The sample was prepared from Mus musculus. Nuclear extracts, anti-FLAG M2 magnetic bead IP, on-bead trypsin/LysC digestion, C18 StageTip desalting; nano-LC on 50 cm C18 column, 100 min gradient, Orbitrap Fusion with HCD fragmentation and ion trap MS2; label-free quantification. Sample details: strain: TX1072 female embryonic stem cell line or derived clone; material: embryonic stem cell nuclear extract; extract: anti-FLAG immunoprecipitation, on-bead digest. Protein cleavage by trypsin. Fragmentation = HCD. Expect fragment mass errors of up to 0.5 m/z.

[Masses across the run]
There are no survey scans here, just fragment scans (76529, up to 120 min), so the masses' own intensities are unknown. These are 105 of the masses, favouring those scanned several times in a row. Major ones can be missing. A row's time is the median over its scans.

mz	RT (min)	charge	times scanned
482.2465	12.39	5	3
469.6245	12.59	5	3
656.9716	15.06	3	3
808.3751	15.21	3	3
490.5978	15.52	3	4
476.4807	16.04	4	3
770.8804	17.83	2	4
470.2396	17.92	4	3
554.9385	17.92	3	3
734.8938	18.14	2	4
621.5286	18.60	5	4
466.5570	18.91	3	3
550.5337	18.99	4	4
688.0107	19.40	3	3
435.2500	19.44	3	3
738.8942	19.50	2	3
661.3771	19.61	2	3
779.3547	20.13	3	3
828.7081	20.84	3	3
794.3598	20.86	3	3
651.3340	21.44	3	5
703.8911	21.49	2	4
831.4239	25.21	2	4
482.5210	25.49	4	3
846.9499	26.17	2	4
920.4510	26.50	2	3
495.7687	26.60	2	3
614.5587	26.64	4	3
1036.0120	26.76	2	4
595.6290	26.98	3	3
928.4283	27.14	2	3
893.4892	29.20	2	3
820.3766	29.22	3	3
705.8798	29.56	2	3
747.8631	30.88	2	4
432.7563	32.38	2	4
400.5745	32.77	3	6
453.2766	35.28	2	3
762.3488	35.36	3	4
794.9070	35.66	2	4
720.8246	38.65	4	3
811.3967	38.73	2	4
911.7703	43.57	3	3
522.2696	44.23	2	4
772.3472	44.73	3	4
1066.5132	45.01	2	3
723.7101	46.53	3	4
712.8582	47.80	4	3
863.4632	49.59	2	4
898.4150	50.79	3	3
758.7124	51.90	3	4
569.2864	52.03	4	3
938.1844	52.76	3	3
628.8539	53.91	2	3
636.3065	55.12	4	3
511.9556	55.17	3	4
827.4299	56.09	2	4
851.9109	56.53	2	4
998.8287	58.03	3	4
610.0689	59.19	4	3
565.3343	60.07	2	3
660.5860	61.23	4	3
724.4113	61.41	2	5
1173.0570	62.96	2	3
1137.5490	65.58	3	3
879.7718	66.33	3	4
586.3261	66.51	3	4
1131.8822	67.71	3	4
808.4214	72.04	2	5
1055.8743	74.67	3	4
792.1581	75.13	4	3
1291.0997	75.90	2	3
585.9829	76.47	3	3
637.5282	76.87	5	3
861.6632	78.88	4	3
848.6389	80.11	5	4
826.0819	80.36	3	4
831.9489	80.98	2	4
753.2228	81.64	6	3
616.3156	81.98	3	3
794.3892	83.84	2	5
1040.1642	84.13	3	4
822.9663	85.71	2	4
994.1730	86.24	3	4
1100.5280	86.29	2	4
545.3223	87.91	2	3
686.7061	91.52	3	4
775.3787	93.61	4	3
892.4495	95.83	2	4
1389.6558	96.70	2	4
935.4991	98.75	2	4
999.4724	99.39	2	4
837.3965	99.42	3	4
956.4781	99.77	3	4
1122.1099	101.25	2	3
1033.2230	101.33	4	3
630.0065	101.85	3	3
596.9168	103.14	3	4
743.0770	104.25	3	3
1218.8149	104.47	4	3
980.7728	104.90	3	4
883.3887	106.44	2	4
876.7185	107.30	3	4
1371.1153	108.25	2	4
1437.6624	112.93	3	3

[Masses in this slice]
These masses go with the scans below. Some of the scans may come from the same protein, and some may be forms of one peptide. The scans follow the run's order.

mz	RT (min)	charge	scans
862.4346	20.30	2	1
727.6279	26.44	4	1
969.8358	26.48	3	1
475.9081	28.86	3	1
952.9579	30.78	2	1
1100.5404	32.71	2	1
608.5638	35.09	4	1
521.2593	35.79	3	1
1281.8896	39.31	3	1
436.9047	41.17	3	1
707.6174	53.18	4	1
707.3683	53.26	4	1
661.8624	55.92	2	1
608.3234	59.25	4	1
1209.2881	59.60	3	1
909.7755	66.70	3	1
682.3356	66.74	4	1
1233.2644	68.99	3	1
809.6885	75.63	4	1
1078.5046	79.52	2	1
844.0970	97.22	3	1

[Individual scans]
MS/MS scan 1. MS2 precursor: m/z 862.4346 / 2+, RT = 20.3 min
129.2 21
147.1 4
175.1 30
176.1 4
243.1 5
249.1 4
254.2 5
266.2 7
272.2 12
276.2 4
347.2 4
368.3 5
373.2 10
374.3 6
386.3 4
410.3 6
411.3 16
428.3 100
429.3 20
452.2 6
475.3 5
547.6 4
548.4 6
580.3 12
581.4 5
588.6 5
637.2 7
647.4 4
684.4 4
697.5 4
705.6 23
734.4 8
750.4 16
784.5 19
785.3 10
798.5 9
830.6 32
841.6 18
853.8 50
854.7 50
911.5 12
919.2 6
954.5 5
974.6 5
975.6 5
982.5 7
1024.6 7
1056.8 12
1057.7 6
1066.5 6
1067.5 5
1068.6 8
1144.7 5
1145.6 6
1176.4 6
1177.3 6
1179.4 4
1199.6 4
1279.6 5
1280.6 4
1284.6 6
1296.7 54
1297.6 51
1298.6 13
Fragment ions: 175.1 y1, 410.3 y3-H2O, 411.3 y3-NH3, 428.3 y3, 429.3 y3 M+1, 452.2 b4, 580.3 b5, 581.4 b5 M+1, 705.6 y12(2+), 750.4 b7, 853.8 prec-H2O(2+), 954.5 b9, 974.6 y8, 1067.5 b10, 1144.7 y10, 1279.6 b12-NH3, 1280.6 b12-NH3 M+1, 1296.7 b12, 1297.6 b12 M+1
Best hit: ANEHQGIGFLNDPRR [confident]

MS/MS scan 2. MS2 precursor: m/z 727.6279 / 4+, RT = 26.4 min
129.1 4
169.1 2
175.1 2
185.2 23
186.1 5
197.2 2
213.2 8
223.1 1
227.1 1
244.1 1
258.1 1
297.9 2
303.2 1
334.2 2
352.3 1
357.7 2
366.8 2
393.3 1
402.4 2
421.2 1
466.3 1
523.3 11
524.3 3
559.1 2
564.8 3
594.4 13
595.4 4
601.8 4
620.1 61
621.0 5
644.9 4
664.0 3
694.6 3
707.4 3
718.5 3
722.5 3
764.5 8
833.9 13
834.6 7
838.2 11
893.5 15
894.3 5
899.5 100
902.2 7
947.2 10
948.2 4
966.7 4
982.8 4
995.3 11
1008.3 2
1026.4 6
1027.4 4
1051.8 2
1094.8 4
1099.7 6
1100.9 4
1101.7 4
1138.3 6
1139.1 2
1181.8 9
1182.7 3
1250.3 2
Fragment ions: 175.1 y1, 185.2 a2, 213.2 b2, 303.2 y2, 466.3 y3, 523.3 y4, 524.3 y4 M+1, 594.4 y5, 595.4 y5 M+1, 707.4 y6, 764.5 y7, 893.5 y8, 894.3 y8 M+1, 899.5 y25(3+) or b17-H2O(2+), 947.2 y17(2+), 982.8 y18(2+), 1094.8 y20(2+), 1138.3 y21(2+), 1181.8 y22(2+), 1250.3 y23(2+)
Best hit: VIPVHSSHSAPIRPSYSAQEGLAGYQR [confident]

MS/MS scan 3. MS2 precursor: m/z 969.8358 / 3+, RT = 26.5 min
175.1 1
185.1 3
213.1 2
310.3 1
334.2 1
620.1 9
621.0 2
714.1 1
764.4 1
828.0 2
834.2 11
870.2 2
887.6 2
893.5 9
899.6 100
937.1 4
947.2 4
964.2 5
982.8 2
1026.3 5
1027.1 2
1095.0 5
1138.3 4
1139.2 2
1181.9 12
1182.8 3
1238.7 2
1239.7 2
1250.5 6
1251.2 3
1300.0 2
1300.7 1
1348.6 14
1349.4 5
The same neutral mass as scan 2, at another charge and at about the same time. Shared peaks include scan 2's y7, y8, y17(2+), y18(2+), y20(2+), y21(2+), y22(2+) and y23(2+).
Fragment ions: 175.1 y1, 185.1 a2, 213.1 b2, 310.3 b3, 764.4 y7, 834.2 y23(3+), 893.5 y8, 899.6 b17-H2O(2+) or y25(3+), 937.1 y26(3+), 947.2 y17(2+), 964.2 prec-H2O(3+), 982.8 y18(2+), 1026.3 y19(2+), 1095.0 y20(2+), 1138.3 y21(2+), 1181.9 y22(2+), 1250.5 y23(2+), 1348.6 y25(2+)
Best hit: VIPVHSSHSAPIRPSYSAQEGLAGYQR [probable]

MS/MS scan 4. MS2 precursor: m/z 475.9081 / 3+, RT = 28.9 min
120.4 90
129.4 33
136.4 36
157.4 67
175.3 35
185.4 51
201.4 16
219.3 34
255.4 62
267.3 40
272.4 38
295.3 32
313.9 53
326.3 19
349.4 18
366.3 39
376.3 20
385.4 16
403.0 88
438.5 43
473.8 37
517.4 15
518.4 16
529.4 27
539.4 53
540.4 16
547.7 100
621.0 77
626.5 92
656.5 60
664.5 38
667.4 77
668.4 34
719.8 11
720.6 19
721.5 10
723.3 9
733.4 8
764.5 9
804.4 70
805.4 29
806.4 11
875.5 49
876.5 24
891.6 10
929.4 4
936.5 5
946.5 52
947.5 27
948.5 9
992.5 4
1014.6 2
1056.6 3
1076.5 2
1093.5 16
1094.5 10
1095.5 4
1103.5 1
Fragment ions: 175.3 y1, 376.3 y3, 403.0 y6(2+), 438.5 y7(2+), 473.8 y8(2+), 539.4 y4, 540.4 y4 M+1, 547.7 y9(2+), 621.0 y10(2+), 656.5 y11(2+), 667.4 y5, 668.4 y5 M+1, 804.4 y6, 805.4 y6 M+1, 875.5 y7, 876.5 y7 M+1, 929.4 y8-NH3, 946.5 y8, 947.5 y8 M+1, 1076.5 y9-NH3, 1093.5 y9, 1094.5 y9 M+1
Best hit: IAFFAAHQYSNR with an M+1 precursor [confident]

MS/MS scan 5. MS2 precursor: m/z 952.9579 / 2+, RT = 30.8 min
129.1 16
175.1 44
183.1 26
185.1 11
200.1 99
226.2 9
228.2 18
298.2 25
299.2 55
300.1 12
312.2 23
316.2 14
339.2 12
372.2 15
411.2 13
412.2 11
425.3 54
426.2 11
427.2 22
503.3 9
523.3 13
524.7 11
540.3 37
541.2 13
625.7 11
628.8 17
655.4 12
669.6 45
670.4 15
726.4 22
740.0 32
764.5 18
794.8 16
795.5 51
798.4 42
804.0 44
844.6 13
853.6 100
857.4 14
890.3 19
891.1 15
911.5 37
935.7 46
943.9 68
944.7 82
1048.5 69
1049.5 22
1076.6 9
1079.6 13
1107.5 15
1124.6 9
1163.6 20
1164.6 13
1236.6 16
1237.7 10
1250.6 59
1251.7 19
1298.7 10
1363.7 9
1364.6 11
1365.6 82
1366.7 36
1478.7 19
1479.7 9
Fragment ions: 175.1 y1, 183.1 b2-NH3, 200.1 b2, 299.2 b3, 312.2 y2, 425.3 y3, 426.2 y3 M+1, 427.2 b4, 523.3 b5-NH3 or y4-NH3, 524.7 y8(2+), 540.3 y4 or b5, 655.4 b6, 669.6 y5, 670.4 y5 M+1, 740.0 y12(2+), 798.4 y6, 804.0 y13(2+), 844.6 y14-H2O(2+), 853.6 y14(2+), 857.4 b8, 911.5 y7, 943.9 prec-H2O(2+), 1048.5 y8, 1049.5 y8 M+1, 1107.5 b10, 1163.6 y9, 1164.6 y9 M+1, 1236.6 b11, 1237.7 b11 M+1, 1250.6 y10, 1251.7 y10 M+1, 1365.6 y11, 1366.7 y11 M+1, 1478.7 y12, 1479.7 y12 M+1
Best hit: AQVQLDSDHLEEDIHR [confident]

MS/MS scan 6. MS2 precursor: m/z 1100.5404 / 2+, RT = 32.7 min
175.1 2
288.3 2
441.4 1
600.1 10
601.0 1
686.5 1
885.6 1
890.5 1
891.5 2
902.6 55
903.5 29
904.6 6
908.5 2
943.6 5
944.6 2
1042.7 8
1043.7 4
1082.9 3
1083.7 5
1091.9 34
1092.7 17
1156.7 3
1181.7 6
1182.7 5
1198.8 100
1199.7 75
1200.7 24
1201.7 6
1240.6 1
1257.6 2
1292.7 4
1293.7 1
Fragment ions: 175.1 y1, 288.3 y2, 686.5 y5, 890.5 b9-H2O, 891.5 b9-NH3, 908.5 b9, 943.6 y7, 944.6 y7 M+1, 1091.9 prec-H2O(2+), 1240.6 b12-NH3, 1257.6 b12, 1292.7 y10, 1293.7 y10 M+1
Best hit: QASHAQLGDAYDQEIRELR [probable]

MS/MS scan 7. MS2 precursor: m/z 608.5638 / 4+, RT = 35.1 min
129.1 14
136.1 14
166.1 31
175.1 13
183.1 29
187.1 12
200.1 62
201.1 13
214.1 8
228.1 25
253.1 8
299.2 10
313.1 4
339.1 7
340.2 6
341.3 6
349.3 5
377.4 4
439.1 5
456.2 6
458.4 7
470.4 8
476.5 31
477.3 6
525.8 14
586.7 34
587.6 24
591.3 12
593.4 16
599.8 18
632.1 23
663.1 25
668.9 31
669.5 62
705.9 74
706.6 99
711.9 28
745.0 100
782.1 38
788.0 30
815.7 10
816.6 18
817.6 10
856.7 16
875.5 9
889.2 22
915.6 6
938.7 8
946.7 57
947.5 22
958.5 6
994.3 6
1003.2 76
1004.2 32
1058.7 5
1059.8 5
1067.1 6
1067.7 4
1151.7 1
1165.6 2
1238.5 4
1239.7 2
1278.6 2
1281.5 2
Against scan 5, this peptide measures about 526.32 Da heavier. Shared peaks include scan 5's b2, b3 and y1. Shifted by that mass, divided by the ion's charge: that scan's y8(2+) to 788.0 (y12(2+) here), y12(2+) to 1003.2 (y16(2+) here), y13(2+) to 1067.1 (y17(2+) here).
Fragment ions: 175.1 y1, 183.1 b2-NH3, 200.1 b2, 214.1 b4(2+), 299.2 b3, 476.5 y7(2+), 525.8 y12(3+), 593.4 y14(3+), 663.1 y10(2+), 711.9 y17(3+), 745.0 y18(3+), 788.0 y12(2+), 889.2 y14(2+), 946.7 y15(2+), 1003.2 y16(2+), 1067.1 y17(2+)
Best hit: AQVQLDSDHLEEDIHRLKER [confident]

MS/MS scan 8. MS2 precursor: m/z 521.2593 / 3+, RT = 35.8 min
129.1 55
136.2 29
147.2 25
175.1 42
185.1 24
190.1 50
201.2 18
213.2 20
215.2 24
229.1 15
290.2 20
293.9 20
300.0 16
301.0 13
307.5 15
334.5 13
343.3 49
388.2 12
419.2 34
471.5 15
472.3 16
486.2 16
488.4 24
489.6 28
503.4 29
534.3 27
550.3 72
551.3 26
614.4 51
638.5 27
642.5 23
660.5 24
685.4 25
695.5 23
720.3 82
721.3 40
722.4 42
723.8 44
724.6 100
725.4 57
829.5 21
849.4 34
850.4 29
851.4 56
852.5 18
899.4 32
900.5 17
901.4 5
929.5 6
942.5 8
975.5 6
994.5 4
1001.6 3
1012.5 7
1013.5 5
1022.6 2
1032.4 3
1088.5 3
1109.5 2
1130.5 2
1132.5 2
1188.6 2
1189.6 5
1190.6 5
Fragment ions: 175.1 y1, 201.2 b2, 290.2 y2, 307.5 b5(2+), 419.2 y3, 486.2 b4, 550.3 y4, 551.3 y4 M+1, 614.4 b5, 685.4 b12-H2O(2+) or a6, 720.3 y6, 721.3 y6 M+1, 724.6 y12(2+), 849.4 y7, 899.4 b8, 900.5 b8 M+1, 994.5 b9-H2O, 1012.5 b9, 1013.5 b9 M+1, 1188.6 y10-NH3
Best hit: LSREQVEGLMEDR [confident]

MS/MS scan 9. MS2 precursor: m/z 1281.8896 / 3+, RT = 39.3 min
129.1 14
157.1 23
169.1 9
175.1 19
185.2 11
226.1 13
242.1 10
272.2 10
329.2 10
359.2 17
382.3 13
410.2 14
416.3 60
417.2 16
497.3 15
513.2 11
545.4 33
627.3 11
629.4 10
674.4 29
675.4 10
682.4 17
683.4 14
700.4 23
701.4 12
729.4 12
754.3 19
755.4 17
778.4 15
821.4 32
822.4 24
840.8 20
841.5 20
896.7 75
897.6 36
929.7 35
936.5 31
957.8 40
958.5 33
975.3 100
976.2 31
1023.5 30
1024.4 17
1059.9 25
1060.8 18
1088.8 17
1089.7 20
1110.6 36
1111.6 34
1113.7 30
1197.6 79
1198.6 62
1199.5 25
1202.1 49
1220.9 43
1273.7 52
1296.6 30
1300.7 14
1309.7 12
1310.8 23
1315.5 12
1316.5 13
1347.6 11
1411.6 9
Fragment ions: 157.1 a2 or y1-H2O, 175.1 y1, 185.2 b2, 242.1 b3, 359.2 y3, 382.3 a5, 410.2 b5, 416.3 y4, 417.2 y4 M+1, 497.3 b6, 545.4 y5, 674.4 y6, 675.4 y6 M+1, 754.3 b8, 821.4 y7, 841.5 b9, 929.7 b18(2+), 936.5 y8, 1023.5 y9, 1024.4 y9 M+1, 1110.6 y10, 1197.6 y11, 1198.6 y11 M+1, 1220.9 y35(3+), 1296.6 y12, 1316.5 y25(2+), 1411.6 y13
Best hit: ALGPASEQSENEKDDASQVSSTSNDVSSSDFEEGPSR [confident]

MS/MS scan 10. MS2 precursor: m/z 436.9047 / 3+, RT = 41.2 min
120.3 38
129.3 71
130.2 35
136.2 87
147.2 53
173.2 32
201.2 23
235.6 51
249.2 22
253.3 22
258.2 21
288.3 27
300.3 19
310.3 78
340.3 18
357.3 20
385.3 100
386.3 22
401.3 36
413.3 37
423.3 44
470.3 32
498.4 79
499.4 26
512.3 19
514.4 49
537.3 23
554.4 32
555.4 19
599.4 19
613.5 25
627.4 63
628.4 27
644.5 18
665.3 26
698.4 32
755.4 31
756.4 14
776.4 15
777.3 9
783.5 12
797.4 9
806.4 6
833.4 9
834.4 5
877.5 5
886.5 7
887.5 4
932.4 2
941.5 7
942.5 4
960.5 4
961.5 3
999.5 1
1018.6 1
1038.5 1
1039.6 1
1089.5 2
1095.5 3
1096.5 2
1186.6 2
Fragment ions: 129.3 y1-H2O, 136.2 Y immonium, 147.2 y1, 253.3 b2-NH3, 310.3 y2, 357.3 a3, 385.3 b3, 386.3 b3 M+1, 423.3 y3, 470.3 a4, 498.4 b4, 499.4 b4 M+1, 537.3 y4-NH3, 554.4 y4, 627.4 b5, 628.4 b5 M+1, 755.4 b6, 756.4 b6 M+1, 886.5 b7, 887.5 b7 M+1, 999.5 b8, 1039.6 y8
Best hit: LRDLEQMLYK [confident]

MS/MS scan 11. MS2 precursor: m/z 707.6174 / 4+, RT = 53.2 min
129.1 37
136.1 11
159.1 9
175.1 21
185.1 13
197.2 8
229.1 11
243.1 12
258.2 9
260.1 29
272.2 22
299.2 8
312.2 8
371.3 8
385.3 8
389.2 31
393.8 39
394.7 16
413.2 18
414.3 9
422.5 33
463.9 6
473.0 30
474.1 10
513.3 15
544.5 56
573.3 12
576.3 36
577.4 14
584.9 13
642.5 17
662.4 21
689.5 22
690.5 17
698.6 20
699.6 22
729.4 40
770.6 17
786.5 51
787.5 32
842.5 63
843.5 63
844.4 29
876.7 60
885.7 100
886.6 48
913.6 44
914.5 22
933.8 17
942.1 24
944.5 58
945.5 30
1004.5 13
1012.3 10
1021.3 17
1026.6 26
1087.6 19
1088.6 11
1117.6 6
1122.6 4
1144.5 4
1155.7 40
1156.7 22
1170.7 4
Fragment ions: 136.1 Y immonium, 175.1 y1, 312.2 y2, 393.8 y6(2+), 413.2 y3, 422.5 y7(2+), 463.9 y8-H2O(2+), 473.0 y8(2+), 513.3 a5 or y14(3+), 576.3 y4, 577.4 y4 M+1, 642.5 a6, 662.4 b18(3+), 689.5 y5, 786.5 y6, 787.5 y6 M+1, 843.5 y7, 844.4 y7 M+1, 876.7 b16-H2O(2+), 885.7 b16(2+), 942.1 b17(2+), 944.5 y8, 945.5 y8 M+1, 1021.3 b19(2+), 1144.5 y10
Best hit: KLLEGEETRFSTFSGSITGPLYTHR with an M+1 precursor [confident]

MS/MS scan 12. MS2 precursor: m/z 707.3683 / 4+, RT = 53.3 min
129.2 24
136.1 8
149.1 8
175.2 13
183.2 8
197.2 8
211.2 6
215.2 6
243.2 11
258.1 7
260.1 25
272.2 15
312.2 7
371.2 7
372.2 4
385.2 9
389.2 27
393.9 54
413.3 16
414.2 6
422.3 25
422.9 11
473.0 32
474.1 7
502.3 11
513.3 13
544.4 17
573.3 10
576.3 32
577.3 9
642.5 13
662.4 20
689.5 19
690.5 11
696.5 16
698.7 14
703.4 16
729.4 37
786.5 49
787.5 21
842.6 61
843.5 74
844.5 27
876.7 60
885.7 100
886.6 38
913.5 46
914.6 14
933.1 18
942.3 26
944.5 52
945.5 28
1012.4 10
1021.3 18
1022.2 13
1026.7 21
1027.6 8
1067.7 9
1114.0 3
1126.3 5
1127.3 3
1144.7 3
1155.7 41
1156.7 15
Fragment ions: 136.1 Y immonium, 175.2 y1, 312.2 y2, 393.9 y6(2+), 413.3 y3, 414.2 y3 M+1, 422.3 y7(2+), 473.0 y8(2+), 513.3 a5 or y14(3+), 576.3 y4, 577.3 y4 M+1, 642.5 a6, 662.4 b18(3+), 689.5 y5, 690.5 y5 M+1, 696.5 b12(2+), 786.5 y6, 787.5 y6 M+1, 843.5 y7, 844.5 y7 M+1, 876.7 b16-H2O(2+), 885.7 b16(2+), 933.1 b17-H2O(2+), 942.3 b17(2+), 944.5 y8, 945.5 y8 M+1, 1021.3 b19(2+), 1126.3 b21(2+), 1144.7 y10
Best hit: KLLEGEETRFSTFSGSITGPLYTHR [confident]

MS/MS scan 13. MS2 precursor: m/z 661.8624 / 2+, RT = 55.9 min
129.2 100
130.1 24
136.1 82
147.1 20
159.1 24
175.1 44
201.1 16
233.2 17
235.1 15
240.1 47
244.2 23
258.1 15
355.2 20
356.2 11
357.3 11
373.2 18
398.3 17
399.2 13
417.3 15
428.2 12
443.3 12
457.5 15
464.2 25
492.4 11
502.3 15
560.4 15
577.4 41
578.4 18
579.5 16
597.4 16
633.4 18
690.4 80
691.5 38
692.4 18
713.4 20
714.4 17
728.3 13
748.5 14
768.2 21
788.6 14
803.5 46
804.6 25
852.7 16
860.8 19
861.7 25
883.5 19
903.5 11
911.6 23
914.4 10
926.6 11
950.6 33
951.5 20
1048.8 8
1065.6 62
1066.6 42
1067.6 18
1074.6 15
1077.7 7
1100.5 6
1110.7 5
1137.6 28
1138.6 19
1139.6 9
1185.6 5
Fragment ions: 175.1 y1, 240.1 b2-H2O, 258.1 b2, 355.2 b3-H2O, 373.2 b3, 464.2 y4, 502.3 b4-H2O, 577.4 y5, 578.4 y5 M+1, 597.4 y10(2+), 633.4 b5, 690.4 y6, 691.5 y6 M+1, 728.3 b6-H2O, 803.5 y7, 804.6 y7 M+1, 950.6 y8, 951.5 y8 M+1, 1065.6 y9, 1066.6 y9 M+1
Best hit: EKDFIILSCVR [confident]

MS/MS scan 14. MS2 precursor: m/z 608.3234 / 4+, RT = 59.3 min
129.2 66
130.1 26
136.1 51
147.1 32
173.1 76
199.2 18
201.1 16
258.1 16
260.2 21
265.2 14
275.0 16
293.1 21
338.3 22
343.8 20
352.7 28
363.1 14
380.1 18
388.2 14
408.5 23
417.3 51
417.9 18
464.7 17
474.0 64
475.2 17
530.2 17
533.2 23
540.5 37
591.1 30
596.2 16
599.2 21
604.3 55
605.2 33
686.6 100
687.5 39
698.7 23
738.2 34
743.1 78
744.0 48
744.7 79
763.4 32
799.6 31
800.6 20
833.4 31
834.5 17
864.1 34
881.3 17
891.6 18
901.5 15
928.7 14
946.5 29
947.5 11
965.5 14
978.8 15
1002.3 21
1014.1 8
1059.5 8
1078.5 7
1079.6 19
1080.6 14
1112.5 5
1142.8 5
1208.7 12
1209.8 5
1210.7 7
Fragment ions: 129.2 y1-H2O, 136.1 Y immonium, 147.1 y1, 173.1 a2, 201.1 b2, 260.2 y2, 338.3 b3, 352.7 b6(2+), 388.2 y3, 408.5 b10(3+) or b7-H2O(2+), 417.3 b7(2+), 474.0 b8(2+), 475.2 b4, 530.2 b9(2+), 540.5 y9(2+), 686.6 y11(2+), 698.7 y17(3+), 743.1 y12(2+), 763.4 y6, 799.6 y13(2+), 833.4 b7, 864.1 y14(2+), 891.6 y7, 946.5 b8, 947.5 b8 M+1, 965.5 b16(2+), 978.8 y16(2+), 1059.5 b9, 1079.6 y9, 1080.6 y9 M+1, 1142.8 b19(2+), 1208.7 y10, 1209.8 y10 M+1
Best hit: SLHHTQELLYESTKDFLQLK [confident]

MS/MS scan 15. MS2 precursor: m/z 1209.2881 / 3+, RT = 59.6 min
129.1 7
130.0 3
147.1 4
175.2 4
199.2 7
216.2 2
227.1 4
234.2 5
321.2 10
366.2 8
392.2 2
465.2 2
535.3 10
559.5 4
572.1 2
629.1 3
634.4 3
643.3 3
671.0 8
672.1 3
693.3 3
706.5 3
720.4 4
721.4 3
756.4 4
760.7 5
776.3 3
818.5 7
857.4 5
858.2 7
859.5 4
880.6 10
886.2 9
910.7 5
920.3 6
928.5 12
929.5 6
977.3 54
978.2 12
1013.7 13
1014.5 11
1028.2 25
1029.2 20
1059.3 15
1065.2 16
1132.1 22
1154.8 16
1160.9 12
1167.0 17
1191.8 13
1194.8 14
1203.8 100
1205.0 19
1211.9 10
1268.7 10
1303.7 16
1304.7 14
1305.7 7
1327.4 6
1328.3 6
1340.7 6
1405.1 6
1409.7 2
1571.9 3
Fragment ions: 129.1 y1-H2O, 147.1 y1, 199.2 a2, 216.2 y2-H2O, 227.1 b2, 234.2 y2, 321.2 y3, 535.3 y5, 634.4 y6, 643.3 a6, 671.0 y12(2+), 818.5 y8, 857.4 y15(2+), 886.2 y16(2+), 1065.2 y20(2+) or b29(3+), 1160.9 b32(3+)
Best hit: LLEGEETRFSTFSGSITGPLYTHRQPSVTISSK [probable]

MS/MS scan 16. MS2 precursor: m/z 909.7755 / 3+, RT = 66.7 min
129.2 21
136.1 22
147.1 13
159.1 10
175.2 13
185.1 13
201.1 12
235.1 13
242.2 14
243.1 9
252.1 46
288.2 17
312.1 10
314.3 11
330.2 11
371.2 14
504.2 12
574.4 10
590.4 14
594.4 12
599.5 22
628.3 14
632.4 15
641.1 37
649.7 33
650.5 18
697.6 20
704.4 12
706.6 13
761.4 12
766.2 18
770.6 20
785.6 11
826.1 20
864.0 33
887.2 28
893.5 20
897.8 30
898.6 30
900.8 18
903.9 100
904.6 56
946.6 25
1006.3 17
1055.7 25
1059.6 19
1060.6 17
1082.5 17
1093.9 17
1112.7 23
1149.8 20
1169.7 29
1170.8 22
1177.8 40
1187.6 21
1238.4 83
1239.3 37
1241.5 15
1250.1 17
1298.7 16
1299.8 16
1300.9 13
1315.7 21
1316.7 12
Fragment ions: 129.2 y1-H2O, 136.1 Y immonium, 147.1 y1, 235.1 b2-NH3, 252.1 b2, 288.2 y3-NH3 or y5(2+), 371.2 b3-H2O, 504.2 b4, 574.4 y5, 594.4 y10(2+) or b15(3+), 599.5 b10(2+), 641.1 b11-H2O(2+), 649.7 b11(2+), 704.4 b6, 761.4 b13-H2O(2+), 770.6 b13(2+), 864.0 y22(3+), 887.2 y15(2+), 903.9 prec-H2O(3+), 946.6 y8, 1055.7 y18(2+), 1059.6 y9, 1082.5 b9, 1169.7 y20(2+), 1187.6 y10, 1238.4 y21(2+), 1298.7 b11 or y11-NH3, 1315.7 y11, 1316.7 y11 M+1
Best hit: HNHDLSSYQDTIQQLENELRGTK with an M+1 precursor [likely] or HNHDLSSYQDTIQ(deam)QLENELRGTK [unlikely]

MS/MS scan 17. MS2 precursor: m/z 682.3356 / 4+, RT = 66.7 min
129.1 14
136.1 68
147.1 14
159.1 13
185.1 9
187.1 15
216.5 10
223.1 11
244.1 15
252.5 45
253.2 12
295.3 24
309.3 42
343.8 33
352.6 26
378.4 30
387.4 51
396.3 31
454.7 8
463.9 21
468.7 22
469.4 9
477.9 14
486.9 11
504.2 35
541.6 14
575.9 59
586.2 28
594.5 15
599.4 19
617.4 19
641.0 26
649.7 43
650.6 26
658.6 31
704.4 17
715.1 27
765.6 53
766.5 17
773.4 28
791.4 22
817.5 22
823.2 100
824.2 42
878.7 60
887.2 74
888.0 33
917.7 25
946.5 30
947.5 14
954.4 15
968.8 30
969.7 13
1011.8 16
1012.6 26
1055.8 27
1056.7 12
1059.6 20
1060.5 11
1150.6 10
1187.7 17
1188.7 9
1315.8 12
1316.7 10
Fragment ions: 129.1 y1-H2O, 136.1 Y immonium, 147.1 y1, 252.5 b4(2+) or b2, 309.3 b5(2+), 352.6 b6(2+) or y6(2+), 396.3 b7(2+), 477.9 b8(2+), 504.2 b4, 594.5 y10(2+) or b15(3+), 599.4 b10(2+) or b5-H2O, 617.4 b5, 641.0 b11-H2O(2+), 649.7 b11(2+), 658.6 y11(2+), 704.4 b6, 715.1 y12(2+), 765.6 y13(2+), 773.4 b7-H2O, 791.4 b7, 817.5 y7, 823.2 y14(2+), 887.2 y15(2+), 946.5 y8, 947.5 y8 M+1, 954.4 b8, 968.8 y16(2+), 1055.8 y18(2+), 1059.6 y9, 1060.5 y9 M+1, 1187.7 y10, 1188.7 y10 M+1, 1315.8 y11, 1316.7 y11 M+1
Best hit: HNHDLSSYQDTIQQLENELRGTK [confident]

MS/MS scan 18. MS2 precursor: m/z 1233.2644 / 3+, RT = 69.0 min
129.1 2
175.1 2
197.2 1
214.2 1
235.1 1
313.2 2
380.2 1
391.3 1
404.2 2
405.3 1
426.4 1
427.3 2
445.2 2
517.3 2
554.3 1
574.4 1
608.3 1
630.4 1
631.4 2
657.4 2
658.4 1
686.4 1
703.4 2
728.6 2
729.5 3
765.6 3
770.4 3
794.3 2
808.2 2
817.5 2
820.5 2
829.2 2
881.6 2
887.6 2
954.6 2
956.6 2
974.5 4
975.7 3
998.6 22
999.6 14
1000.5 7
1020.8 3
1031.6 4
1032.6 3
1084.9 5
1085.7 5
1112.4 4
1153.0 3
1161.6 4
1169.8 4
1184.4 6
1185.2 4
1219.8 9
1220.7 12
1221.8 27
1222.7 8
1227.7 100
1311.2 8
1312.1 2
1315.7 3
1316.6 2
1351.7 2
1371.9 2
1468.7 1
Fragment ions: 765.6 y13(2+), 794.3 b13(2+), 817.5 y7, 998.6 y25-H2O(3+), 1112.4 y19(2+), 1315.7 y11, 1316.6 y11 M+1
Best hit: QLSDIEERHNHDLSSYQDTIQQLENELRGTK with an M+1 precursor [unlikely] or QLSDIEERHNHDLSSYQ(deam)DTIQQLENELRGTK [unlikely]

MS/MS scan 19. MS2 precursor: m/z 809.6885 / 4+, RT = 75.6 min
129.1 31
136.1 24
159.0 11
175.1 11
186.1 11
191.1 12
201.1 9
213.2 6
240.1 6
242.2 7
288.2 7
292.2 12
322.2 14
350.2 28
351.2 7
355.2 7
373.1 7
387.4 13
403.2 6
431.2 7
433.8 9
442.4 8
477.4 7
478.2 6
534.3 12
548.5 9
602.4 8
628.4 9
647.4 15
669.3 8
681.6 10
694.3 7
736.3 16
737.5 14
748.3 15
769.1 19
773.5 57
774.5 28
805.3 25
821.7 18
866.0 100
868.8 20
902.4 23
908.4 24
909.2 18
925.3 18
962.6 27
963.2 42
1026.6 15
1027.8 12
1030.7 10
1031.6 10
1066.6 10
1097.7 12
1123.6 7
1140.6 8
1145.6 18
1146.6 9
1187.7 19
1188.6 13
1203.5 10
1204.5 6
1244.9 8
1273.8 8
Fragment ions: 136.1 Y immonium, 159.0 W immonium, 175.1 y1, 201.1 y3(2+), 288.2 y2, 322.2 a2, 350.2 b2, 351.2 b2 M+1, 387.4 y7(2+), 534.3 b8(2+), 548.5 y4, 602.4 y5-NH3, 694.3 y12(2+), 773.5 y7, 774.5 y7 M+1, 805.3 prec-H2O(4+), 821.7 b20(3+), 866.0 y23(3+), 868.8 b14(2+), 902.4 y8, 908.4 y24(3+), 925.3 b15(2+), 962.6 b7-H2O or y25(3+), 1030.7 y9, 1145.6 y10, 1146.6 y10 M+1, 1273.8 y11
Best hit: YWYKPEISREQAIALLKDQEPGAFIIR with an M+1 precursor [probable]

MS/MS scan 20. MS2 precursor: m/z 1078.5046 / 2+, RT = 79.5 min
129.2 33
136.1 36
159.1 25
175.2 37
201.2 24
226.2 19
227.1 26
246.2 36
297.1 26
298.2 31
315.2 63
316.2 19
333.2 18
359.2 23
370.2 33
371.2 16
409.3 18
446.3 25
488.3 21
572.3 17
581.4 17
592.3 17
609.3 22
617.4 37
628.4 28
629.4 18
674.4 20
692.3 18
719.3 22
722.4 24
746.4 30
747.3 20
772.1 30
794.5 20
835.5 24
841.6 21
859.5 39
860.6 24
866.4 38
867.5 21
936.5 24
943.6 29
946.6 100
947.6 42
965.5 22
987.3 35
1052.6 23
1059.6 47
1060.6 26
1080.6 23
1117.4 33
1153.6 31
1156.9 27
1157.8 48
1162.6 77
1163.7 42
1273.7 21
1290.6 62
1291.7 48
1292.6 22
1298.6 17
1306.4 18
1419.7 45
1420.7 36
Fragment ions: 136.1 Y immonium, 175.2 y1, 201.2 b2, 246.2 y2, 297.1 b3-H2O, 298.2 b3-NH3, 315.2 b3, 359.2 y3, 446.3 b4, 488.3 y4, 581.4 a5, 592.3 b5-NH3, 609.3 b5, 617.4 y5, 719.3 b6-H2O, 746.4 y6, 859.5 y7, 860.6 y7 M+1, 866.4 b7, 867.5 b7 M+1, 946.6 y8, 947.6 y8 M+1, 1059.6 y9, 1060.6 y9 M+1, 1162.6 y10, 1163.7 y10 M+1, 1273.7 y11-NH3, 1290.6 y11, 1291.7 y11 M+1, 1419.7 y12, 1420.7 y12 M+1
Best hit: LSNMYQEQCISLEEELAR [confident]

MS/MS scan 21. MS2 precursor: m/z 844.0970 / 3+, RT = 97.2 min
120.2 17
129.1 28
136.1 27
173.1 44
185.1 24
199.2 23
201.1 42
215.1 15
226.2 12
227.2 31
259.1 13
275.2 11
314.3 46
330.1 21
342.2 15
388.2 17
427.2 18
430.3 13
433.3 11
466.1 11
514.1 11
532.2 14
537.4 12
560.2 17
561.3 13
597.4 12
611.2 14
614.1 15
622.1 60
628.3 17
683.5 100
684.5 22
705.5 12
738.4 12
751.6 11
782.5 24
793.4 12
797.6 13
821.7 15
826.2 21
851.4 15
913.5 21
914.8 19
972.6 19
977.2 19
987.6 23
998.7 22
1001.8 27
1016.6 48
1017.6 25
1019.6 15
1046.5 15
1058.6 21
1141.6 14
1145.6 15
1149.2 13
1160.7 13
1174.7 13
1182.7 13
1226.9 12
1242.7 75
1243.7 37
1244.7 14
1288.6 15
Fragment ions: 129.1 y1-H2O, 173.1 a2, 201.1 b2, 275.2 y3, 314.3 b3, 388.2 y4, 427.2 b4, 622.1 y12(2+), 683.5 y7, 684.5 y7 M+1, 782.5 y8, 913.5 y9, 987.6 b9, 1016.6 y10, 1017.6 y10 M+1, 1058.6 b10, 1141.6 b11-H2O, 1145.6 y11, 1242.7 y12, 1243.7 y12 M+1, 1288.6 b12
Best hit: SILIDESTQATEPECMVPVVLGAK [confident]

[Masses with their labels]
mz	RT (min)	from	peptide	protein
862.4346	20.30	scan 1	ANEHQGIGFLNDPRR	Upf1
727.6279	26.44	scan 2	VIPVHSSHSAPIRPSYSAQEGLAGYQR	Tns1
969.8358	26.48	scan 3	VIPVHSSHSAPIRPSYSAQEGLAGYQR	Tns1
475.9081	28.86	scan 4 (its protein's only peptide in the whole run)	IAFFAAHQYSNR with an M+1 precursor	Fbxo34 (rests on one peptide)
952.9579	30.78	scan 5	AQVQLDSDHLEEDIHR	Nefm
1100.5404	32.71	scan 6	QASHAQLGDAYDQEIRELR	Nefm
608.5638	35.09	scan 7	AQVQLDSDHLEEDIHRLKER	Nefm
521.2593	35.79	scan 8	LSREQVEGLMEDR	Ccdc77
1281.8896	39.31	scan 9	ALGPASEQSENEKDDASQVSSTSNDVSSSDFEEGPSR	Jarid2
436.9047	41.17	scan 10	LRDLEQMLYK	Ccdc77
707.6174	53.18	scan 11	KLLEGEETRFSTFSGSITGPLYTHR with an M+1 precursor	Nefm
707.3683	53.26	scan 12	KLLEGEETRFSTFSGSITGPLYTHR	Nefm
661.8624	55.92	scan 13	EKDFIILSCVR	Upf1
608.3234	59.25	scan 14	SLHHTQELLYESTKDFLQLK	Ccdc77
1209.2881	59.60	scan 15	LLEGEETRFSTFSGSITGPLYTHRQPSVTISSK	Nefm
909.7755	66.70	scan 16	HNHDLSSYQDTIQQLENELRGTK with an M+1 precursor (uncertain)	Nefm
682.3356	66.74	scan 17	HNHDLSSYQDTIQQLENELRGTK	Nefm
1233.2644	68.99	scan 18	QLSDIEERHNHDLSSYQDTIQQLENELRGTK with an M+1 precursor (only a guess)	Nefm, if the peptide is right
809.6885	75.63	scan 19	YWYKPEISREQAIALLKDQEPGAFIIR with an M+1 precursor	Tns1
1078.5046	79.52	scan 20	LSNMYQEQCISLEEELAR	Ccdc77
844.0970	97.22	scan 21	SILIDESTQATEPECMVPVVLGAK	Upf1

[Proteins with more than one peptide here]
- Scans 1, 13 and 21: 3 peptides of Regulator of nonsense transcripts 1 (Upf1, Q9EPU0). These scans cover residues 638-661 and 839-864 of its 1124 residues.
- Scans 2, 3 and 19: 2 peptides of Tensin-1 (Tns1, E9Q0S6). These scans cover residues 738-764 and 1615-1641 of its 1888 residues.
- Scans 5, 6, 7, 11, 12, 15, 16 and 17: 6 peptides of Neurofilament medium polypeptide (Nefm, P08553). These scans cover residues 138-156, 167-186, 350-372 and 401-434 of its 848 residues. Scan 18 may belong here too.
- Scans 8, 10, 14 and 20: 4 peptides of Coiled-coil domain-containing protein 77 (Ccdc77, Q9CZH8). These scans cover residues 238-250, 274-293, 359-376 and 431-440 of its 489 residues.